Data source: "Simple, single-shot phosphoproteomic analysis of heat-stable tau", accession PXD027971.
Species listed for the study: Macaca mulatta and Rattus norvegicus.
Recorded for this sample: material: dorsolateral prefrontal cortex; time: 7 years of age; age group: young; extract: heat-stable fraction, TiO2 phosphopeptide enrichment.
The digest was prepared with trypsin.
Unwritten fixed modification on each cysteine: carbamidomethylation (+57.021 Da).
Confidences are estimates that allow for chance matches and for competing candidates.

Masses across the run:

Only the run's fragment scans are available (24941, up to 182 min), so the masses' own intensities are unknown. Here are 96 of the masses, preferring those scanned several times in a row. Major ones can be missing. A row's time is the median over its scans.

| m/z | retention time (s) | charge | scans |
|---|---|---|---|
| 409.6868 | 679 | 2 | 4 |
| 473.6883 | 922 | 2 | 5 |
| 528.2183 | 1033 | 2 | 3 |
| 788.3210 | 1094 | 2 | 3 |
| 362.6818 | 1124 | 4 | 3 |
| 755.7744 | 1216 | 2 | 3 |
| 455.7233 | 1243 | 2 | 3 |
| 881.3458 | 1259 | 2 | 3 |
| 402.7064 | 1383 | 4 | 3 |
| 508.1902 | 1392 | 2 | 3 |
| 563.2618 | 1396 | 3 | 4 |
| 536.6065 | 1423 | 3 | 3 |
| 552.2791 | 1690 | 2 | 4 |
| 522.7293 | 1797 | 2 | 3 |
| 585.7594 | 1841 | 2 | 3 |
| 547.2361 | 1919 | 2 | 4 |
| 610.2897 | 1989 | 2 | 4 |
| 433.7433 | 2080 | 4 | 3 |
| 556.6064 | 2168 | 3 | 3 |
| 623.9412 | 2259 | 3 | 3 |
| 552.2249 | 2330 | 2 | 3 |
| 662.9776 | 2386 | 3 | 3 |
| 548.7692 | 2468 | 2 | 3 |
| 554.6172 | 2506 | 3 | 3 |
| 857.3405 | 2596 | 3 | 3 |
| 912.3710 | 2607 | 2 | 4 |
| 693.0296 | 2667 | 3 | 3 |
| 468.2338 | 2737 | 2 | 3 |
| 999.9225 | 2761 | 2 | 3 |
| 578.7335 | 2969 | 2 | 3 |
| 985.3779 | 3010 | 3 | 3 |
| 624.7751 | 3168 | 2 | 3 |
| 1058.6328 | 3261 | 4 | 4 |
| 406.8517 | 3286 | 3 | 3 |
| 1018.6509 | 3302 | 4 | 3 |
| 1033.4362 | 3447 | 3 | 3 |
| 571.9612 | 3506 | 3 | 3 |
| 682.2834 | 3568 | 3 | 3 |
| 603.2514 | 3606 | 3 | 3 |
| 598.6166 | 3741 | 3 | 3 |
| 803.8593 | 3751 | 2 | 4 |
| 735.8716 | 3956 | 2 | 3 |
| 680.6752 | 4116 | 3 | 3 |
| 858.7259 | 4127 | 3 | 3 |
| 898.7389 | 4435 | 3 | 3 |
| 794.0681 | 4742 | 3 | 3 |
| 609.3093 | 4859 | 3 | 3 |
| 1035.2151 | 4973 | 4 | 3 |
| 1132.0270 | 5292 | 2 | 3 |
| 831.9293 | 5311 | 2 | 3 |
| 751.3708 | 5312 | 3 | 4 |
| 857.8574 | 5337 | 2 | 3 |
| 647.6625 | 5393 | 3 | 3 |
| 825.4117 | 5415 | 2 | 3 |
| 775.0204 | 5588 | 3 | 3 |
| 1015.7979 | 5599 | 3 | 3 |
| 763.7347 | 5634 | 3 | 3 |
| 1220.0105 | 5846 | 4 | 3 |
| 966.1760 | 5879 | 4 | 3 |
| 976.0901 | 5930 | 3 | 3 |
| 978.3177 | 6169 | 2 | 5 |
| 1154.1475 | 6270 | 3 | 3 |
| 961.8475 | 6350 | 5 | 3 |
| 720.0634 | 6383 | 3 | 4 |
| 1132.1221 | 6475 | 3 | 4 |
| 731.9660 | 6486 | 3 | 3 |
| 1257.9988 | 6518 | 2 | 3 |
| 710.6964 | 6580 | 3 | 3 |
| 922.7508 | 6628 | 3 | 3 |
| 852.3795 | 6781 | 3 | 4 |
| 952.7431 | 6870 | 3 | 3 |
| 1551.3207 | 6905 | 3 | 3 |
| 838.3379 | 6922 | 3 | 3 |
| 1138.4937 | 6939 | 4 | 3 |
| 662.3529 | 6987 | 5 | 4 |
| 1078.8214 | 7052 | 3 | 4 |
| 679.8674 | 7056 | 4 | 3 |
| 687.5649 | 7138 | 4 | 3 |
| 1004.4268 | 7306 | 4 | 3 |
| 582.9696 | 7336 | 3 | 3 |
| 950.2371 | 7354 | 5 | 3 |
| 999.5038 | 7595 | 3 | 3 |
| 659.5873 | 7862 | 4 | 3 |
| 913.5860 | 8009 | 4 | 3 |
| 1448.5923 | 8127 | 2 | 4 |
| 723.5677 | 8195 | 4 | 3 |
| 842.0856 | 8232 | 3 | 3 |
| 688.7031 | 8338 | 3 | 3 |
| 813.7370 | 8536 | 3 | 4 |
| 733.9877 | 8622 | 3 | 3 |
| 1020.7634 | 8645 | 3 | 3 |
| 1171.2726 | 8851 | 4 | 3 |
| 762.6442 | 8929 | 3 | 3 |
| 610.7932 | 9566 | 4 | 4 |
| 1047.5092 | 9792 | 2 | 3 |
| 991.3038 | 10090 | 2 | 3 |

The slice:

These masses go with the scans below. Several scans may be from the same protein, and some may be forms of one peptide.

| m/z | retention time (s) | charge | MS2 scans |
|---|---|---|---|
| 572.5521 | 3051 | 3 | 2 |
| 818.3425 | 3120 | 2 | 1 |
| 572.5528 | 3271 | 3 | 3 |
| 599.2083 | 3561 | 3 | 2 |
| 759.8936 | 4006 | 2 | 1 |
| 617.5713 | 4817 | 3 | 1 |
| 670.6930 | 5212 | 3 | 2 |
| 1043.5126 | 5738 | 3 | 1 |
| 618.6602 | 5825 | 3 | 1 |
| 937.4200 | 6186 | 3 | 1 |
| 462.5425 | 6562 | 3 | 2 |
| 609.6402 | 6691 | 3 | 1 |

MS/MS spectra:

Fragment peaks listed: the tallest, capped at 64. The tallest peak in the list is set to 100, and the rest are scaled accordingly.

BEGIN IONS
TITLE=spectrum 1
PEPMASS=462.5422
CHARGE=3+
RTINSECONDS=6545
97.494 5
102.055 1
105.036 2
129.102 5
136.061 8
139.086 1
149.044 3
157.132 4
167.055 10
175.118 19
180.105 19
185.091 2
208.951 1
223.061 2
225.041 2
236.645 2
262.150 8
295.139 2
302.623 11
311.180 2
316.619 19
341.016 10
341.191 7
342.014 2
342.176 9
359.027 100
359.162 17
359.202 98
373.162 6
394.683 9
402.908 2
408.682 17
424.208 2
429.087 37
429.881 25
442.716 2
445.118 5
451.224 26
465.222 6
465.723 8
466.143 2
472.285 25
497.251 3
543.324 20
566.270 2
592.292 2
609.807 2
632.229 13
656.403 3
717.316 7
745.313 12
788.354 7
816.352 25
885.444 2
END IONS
Top hit: unassigned

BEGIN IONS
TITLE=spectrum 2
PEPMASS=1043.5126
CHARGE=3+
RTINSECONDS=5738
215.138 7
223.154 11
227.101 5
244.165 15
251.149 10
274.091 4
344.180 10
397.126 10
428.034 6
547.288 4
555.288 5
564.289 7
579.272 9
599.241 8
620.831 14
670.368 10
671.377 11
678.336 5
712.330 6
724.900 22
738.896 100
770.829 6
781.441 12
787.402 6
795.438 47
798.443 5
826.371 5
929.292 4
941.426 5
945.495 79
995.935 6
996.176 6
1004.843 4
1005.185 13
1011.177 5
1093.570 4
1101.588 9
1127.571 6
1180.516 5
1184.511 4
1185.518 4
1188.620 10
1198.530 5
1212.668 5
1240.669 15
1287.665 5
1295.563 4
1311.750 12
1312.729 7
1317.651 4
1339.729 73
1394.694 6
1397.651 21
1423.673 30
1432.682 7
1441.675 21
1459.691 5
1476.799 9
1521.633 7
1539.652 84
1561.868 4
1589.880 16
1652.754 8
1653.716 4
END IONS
Top hit: VSIQSRPGSSQLVHIPEETQENISTS[Phospho]PK
Match confidence: 70%
Next best: VSIQSRPGSSQLVHIPEETQENIS[Phospho]TSPK, 15%; VSIQSRPGSSQLVHIPEETQENIST[Phospho]SPK, 5%
Localization is not certain.
Interpreted peaks for the first candidate:
738.896: b14++
1539.652: y13
1339.729: b13
795.438: b15++
1441.675: y13-H3PO4
1589.880: b15
1240.669: b12
244.165: y2
620.831: b12++
671.377: b6
223.154: HI-CO internal
670.368: b13++
251.149: HI internal
1476.799: b14
599.241: y5
1652.754: y14
564.289: b11++
1521.633: y13-H2O
1127.571: b11
712.330: y6
555.288: b11-H2O++
227.101: PE internal
826.371: y7
1212.668: a12
1185.518: y10 isotope
1295.563: y11-H2O
1561.868: a15
1184.511: y10

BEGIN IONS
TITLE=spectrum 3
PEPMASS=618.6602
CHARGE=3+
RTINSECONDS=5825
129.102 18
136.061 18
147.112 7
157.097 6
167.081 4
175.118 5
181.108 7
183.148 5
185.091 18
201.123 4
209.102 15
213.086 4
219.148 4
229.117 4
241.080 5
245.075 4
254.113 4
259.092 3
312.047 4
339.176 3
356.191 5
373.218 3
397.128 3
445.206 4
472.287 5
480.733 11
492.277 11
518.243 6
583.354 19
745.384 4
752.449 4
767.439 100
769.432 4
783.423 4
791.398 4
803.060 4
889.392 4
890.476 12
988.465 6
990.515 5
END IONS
Top hit: SPS[Phospho]PLRGNVVPSPLPTR
Match confidence: 85%
Next best: S[Phospho]PSPLRGNVVPSPLPTR, 10%
Localization is not certain.
Interpreted peaks for the first candidate:
767.439: y7
583.354: y5
185.091: b2
890.476: b9-H3PO4
492.277: PSPLP internal
157.097: a2
988.465: b9
356.191: y3-NH3
175.118: y1
254.113: b3-H3PO4
167.081: b2-H2O
889.392: b8
373.218: y3

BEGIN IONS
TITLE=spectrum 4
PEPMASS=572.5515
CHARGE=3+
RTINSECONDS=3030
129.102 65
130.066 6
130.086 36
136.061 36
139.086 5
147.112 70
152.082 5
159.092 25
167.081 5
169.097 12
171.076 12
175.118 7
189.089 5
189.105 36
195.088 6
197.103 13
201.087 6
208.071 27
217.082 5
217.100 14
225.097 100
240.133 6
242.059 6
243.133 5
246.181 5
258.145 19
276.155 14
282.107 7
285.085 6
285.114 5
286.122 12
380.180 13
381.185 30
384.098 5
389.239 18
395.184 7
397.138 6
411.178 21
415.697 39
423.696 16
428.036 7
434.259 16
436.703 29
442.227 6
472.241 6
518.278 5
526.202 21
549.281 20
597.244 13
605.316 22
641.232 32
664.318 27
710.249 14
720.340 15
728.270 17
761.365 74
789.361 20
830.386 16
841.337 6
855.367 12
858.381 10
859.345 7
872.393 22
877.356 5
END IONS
Top hit: SHWDDSTS[Phospho]DSELEK
Match confidence: 95%
Interpreted peaks:
225.097: b2
147.112: y1
129.102: y1-H2O
130.086: y1-NH3
641.232: b5
159.092: imm. W
605.316: y5
526.202: b4
411.178: b3
789.361: y7-H3PO4
258.145: y2-H2O
389.239: y3
728.270: b6
720.340: y6
276.155: y2
710.249: b6-H2O
197.103: a2
395.184: y7-H3PO4++
130.066: y2-NH3++
217.082: SE internal
518.278: y4
243.133: EL internal

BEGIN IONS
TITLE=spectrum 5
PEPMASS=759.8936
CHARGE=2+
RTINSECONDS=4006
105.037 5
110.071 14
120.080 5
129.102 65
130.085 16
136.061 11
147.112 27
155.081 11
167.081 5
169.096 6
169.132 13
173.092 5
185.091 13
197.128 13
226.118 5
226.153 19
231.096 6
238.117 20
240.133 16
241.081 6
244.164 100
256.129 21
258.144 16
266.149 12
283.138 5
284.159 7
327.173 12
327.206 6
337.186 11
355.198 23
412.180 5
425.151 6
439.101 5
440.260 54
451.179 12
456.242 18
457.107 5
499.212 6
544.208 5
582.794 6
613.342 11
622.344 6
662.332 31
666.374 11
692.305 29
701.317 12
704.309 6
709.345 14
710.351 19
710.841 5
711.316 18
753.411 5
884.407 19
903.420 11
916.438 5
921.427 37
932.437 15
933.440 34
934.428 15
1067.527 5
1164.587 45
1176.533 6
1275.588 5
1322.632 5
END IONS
Top hit: VPSAPGQESPIPDPK
Match confidence: 99%
Interpreted peaks:
244.164: y2
129.102: y1-H2O
1164.587: y11
933.440: b10-NH3
147.112: y1
355.198: b4
256.129: PSA internal
238.117: PSA-H2O internal
226.153: y2-H2O
710.351: y14++
456.242: y4
130.085: y1-NH3
932.437: b10-H2O
197.128: b2
169.132: a2
266.149: b3-H2O
337.186: b4-H2O
666.374: y6
284.159: b3
582.794: y11++
499.212: PGQES internal
226.118: APG internal
1322.632: y13
1067.527: y10
753.411: y7
283.138: PGQ internal
412.180: PGQE internal

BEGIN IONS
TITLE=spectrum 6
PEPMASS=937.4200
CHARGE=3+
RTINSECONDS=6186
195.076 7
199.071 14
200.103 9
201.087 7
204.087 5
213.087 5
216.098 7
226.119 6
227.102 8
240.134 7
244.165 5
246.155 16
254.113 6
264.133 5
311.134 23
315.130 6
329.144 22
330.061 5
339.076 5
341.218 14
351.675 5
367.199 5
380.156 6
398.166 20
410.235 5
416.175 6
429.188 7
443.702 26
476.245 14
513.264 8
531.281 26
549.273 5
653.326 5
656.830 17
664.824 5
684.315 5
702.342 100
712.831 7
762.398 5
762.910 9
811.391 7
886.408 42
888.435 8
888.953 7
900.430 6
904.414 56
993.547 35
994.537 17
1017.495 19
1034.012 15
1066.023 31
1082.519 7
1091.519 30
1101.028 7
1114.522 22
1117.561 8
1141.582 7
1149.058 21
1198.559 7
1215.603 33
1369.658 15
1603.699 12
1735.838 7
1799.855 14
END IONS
Top hit: EAQSPSPPHPIS[Phospho]MGPPTLW[Oxidation]PETEAR with an M+2 precursor
Match confidence: 90%
Interpreted peaks:
702.342: y6
904.414: y7
886.408: y7-H2O
1215.603: y10
443.702: y7-H2O++
311.134: b3-H2O
329.144: b3
398.166: b4-H2O
1017.495: y8
656.830: y11++
246.155: y2
1369.658: y12
476.245: y4
200.103: AQ internal
227.102: PE internal
1198.559: y10-NH3
216.098: QS internal
201.087: b2
1141.582: b11
416.175: b4
351.675: y6++

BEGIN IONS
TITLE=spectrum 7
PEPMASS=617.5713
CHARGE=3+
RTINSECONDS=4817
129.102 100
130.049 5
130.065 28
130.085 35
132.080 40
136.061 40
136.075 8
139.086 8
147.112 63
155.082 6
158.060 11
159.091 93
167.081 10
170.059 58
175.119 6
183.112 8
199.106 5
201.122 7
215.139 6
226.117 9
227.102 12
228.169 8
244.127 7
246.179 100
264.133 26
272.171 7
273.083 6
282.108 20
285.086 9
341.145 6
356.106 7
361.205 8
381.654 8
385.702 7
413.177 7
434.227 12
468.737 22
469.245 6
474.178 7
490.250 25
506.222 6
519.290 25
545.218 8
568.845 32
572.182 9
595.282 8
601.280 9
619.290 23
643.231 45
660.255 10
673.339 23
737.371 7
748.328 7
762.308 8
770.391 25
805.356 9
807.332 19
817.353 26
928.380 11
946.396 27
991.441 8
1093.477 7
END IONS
Top hit: WDKDDFES[Phospho]EEEDVK
Match confidence: 99%
Interpreted peaks:
246.179: y2
129.102: y1-H2O
159.091: imm. W
147.112: y1
643.231: b5-NH3
130.085: y1-NH3
946.396: y8-H3PO4
817.353: y7-H3PO4
490.250: y4
619.290: y5
807.332: b6
660.255: b5
601.280: y5-H2O
228.169: y2-H2O
361.205: y3
748.328: y6
1093.477: y9-H3PO4
474.178: DKDD internal
244.127: DK internal
413.177: b3-NH3
506.222: KDDF internal

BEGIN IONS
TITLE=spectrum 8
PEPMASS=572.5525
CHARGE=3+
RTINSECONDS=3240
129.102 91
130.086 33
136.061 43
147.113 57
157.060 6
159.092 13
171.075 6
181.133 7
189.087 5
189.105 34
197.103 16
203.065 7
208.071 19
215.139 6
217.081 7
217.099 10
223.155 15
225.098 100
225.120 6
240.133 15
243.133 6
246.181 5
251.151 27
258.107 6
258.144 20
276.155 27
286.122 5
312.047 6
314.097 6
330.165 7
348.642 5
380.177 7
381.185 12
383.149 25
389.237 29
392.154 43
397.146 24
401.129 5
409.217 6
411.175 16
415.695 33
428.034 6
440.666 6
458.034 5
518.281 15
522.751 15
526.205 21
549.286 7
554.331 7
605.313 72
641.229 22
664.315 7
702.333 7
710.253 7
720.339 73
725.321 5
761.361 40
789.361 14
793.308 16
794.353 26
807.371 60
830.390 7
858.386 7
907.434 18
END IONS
The same precursor as scan 4, but 3 min later. A modification may sit on another residue here, which would move the fragments between the two sites. Shared peaks include that scan's b4, b5, y1, y2, y3, y4, y5 and y6.
Top hit: SHWDDS[Phospho]TSDSELEK
Match confidence: 90%
Next best: SHWDDST[Phospho]SDSELEK, 5%
Localization is not certain.
Interpreted peaks for the first candidate:
225.098: b2
129.102: y1-H2O
720.339: y6
605.313: y5
807.371: y7
147.113: y1
130.086: y1-NH3
389.237: y3
276.155: y2
641.229: b5
526.205: b4
258.144: y2-H2O
411.175: b3
197.103: a2
518.281: y4
789.361: y7-H2O
159.092: imm. W
217.081: SE internal
702.333: y6-H2O
710.253: b6-H3PO4
203.065: SD internal
330.165: SEL internal
215.139: EL-CO internal
171.075: TS-H2O internal
243.133: EL internal
189.087: TS internal

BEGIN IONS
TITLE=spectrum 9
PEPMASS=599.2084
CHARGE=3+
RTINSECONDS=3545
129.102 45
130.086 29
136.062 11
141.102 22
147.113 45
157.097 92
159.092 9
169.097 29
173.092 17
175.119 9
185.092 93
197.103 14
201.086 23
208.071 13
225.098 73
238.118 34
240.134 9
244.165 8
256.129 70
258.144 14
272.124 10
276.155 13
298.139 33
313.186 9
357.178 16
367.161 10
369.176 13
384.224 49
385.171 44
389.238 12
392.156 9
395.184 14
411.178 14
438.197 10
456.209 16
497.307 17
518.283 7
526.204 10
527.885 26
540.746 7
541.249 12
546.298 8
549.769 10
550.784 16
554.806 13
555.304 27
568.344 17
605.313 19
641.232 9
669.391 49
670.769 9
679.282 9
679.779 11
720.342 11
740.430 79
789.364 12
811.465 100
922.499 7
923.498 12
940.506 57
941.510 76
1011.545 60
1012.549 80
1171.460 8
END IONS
Compared with scan 8, this peptide measures about 79.97 Da heavier. The peaks in common include that scan's b4, b5, y1, y2, y3, y4, y5 and y6.
Top hit: SHWDDS[Phospho]TS[Phospho]DSELEK
Match confidence: 80%
Next best: SHWDDST[Phospho]S[Phospho]DSELEK, 15%
Localization is not certain.
Interpreted peaks for the first candidate:
225.098: b2
129.102: y1-H2O
147.113: y1
130.086: y1-NH3
605.313: y5
395.184: y7-H3PO4++
411.178: b3
258.144: y2-H2O
197.103: a2
276.155: y2
389.238: y3
789.364: y7-H3PO4
720.342: y6
526.204: b4
159.092: imm. W
641.232: b5
518.283: y4

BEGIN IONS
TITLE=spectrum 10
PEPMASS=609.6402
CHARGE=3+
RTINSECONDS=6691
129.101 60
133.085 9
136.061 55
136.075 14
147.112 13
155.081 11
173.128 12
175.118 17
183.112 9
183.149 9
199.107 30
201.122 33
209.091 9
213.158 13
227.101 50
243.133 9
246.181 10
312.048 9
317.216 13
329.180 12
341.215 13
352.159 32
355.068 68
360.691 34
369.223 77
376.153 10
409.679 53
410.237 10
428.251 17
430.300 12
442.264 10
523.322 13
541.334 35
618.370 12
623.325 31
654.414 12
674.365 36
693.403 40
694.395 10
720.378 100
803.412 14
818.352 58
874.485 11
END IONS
Top hit: LSLQVIEPEPGQS[Phospho]PPR
Match confidence: 99%
Interpreted peaks:
720.378: y7-H3PO4
369.223: y3
818.352: y7
409.679: y7++
227.101: EP internal
541.334: b5
360.691: y7-H3PO4++
201.122: b2
623.325: y6-H3PO4
199.107: EP-CO internal
428.251: SLQV internal
175.118: y1
213.158: VI internal
523.322: b5-H2O
341.215: LQV internal
654.414: b6
173.128: a2
329.180: SLQ internal
155.081: PG internal
442.264: b4
183.112: b2-H2O
243.133: IE internal
209.091: EP-H2O internal

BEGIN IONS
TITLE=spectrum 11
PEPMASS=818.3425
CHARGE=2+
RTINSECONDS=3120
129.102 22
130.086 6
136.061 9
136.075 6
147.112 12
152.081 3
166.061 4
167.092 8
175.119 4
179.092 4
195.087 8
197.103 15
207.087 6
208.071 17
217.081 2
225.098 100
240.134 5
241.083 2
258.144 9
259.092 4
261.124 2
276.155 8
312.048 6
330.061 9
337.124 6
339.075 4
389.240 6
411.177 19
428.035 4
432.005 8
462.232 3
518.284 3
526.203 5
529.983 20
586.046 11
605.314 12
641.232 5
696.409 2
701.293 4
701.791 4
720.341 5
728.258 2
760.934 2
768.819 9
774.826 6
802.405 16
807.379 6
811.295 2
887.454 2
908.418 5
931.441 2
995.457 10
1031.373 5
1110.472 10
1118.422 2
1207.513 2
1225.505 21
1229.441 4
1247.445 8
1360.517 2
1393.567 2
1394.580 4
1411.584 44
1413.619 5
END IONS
Against scan 4, the neutral mass is about 79.96 Da lighter. Shared peaks include scan 4's b5, b6, y1, y2, y3, y4, y5 and y6.
Top hit: SHWDDSTSDSELEK
Match confidence: 99%
Interpreted peaks:
225.098: b2
1411.584: y12
129.102: y1-H2O
1225.505: y11
411.177: b3
197.103: a2
147.112: y1
605.314: y5
995.457: y9
1110.472: y10
258.144: y2-H2O
276.155: y2
1247.445: b11
389.240: y3
807.379: y7
207.087: b2-H2O
130.086: y1-NH3
774.826: y13++
526.203: b4
720.341: y6
641.232: b5
1031.373: b9
908.418: y8
1229.441: b11-H2O
518.284: y4
1360.517: b12
217.081: SE internal
811.295: b7-H2O
1393.567: y12-H2O
728.258: b6

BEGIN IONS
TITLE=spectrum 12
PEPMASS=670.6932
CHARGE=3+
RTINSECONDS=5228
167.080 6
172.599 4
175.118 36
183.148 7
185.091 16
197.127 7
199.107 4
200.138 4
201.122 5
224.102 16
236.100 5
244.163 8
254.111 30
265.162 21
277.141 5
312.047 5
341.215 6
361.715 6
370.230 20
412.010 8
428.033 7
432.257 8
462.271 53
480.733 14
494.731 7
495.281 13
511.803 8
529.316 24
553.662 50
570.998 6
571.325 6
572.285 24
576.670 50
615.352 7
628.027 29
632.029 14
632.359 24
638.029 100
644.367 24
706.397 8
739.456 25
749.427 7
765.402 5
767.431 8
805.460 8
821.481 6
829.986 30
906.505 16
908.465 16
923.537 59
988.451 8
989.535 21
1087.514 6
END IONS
Compared with scan 3, this peptide measures about 156.10 Da heavier. Shared peaks include scan 3's b2, b9 and y1. Moved by the same mass: scan 3's y3 to 529.316 (y4 here), y5 to 739.456 (y6 here), y7 to 923.537 (y8 here).
Top hit: SPS[Phospho]PLRGNVVPSPLPTRR
Match confidence: 75%
Next best: S[Phospho]PSPLRGNVVPSPLPTRR, 10%
Localization is not certain.
Interpreted peaks for the first candidate:
638.029: prec-H3PO4+++
923.537: y8
462.271: y8++
553.662: y15+++
175.118: y1
829.986: y15++
254.111: b3-H3PO4
739.456: y6
529.316: y4
989.535: b10-H3PO4
265.162: y4++
370.230: y6++
906.505: y8-NH3
185.091: b2
495.281: b10-H3PO4++
988.451: b9
511.803: y9++
494.731: b9++
197.127: VP internal
821.481: y15-NH3++
167.080: b2-H2O
1087.514: b10
361.715: y6-NH3++
199.107: PT internal

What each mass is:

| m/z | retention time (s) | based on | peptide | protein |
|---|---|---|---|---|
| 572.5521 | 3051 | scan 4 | SHWDDSTS[Phospho]DSELEK | Microtubule associated protein 1A (G7MX09) |
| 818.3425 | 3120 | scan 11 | SHWDDSTSDSELEK | Microtubule associated protein 1A (G7MX09) |
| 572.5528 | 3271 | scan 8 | SHWDDS[Phospho]TSDSELEK (site uncertain) | Microtubule associated protein 1A (G7MX09) |
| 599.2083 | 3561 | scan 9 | SHWDDS[Phospho]TS[Phospho]DSELEK (site uncertain) | Microtubule associated protein 1A (G7MX09) |
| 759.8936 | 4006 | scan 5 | VPSAPGQESPIPDPK | Microtubule associated protein 1A (G7MX09) |
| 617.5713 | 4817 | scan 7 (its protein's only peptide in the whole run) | WDKDDFES[Phospho]EEEDVK | RBBP6 (rests on one peptide) |
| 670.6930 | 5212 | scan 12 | SPS[Phospho]PLRGNVVPSPLPTRR (site uncertain) | CARHSP1 |
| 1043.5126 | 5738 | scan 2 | VSIQSRPGSSQLVHIPEETQENISTS[Phospho]PK (site uncertain) | Phospholipid phosphatase-related protein type 4 (G7MI48) |
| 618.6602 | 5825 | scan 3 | SPS[Phospho]PLRGNVVPSPLPTR (site uncertain) | CARHSP1 |
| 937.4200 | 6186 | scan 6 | EAQSPSPPHPIS[Phospho]MGPPTLW[Oxidation]PETEAR with an M+2 precursor | Microtubule associated protein 1A (G7MX09) |
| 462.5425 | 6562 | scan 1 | unlabelled | - |
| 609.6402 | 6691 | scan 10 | LSLQVIEPEPGQS[Phospho]PPR | Phospholipid phosphatase-related protein type 4 (G7MI48) |

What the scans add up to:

- Scans 2 and 10: 2 peptides of Phospholipid phosphatase-related protein type 4 (EGK_01000, G7MI48). These scans cover residues 463-478 and 525-552 of its 766 residues.
- Scans 3 and 12: 2 peptides of Calcium-regulated heat-stable protein 1 (CARHSP1, F7F6H6). These scans cover residues 30-47 of its 147 residues.
- Scans 4, 5, 6, 8, 9 and 11: 3 peptides of Microtubule associated protein 1A (EGK_17426, G7MX09). These scans cover residues 2091-2105, 2380-2393 and 2402-2426 of its 2992 residues.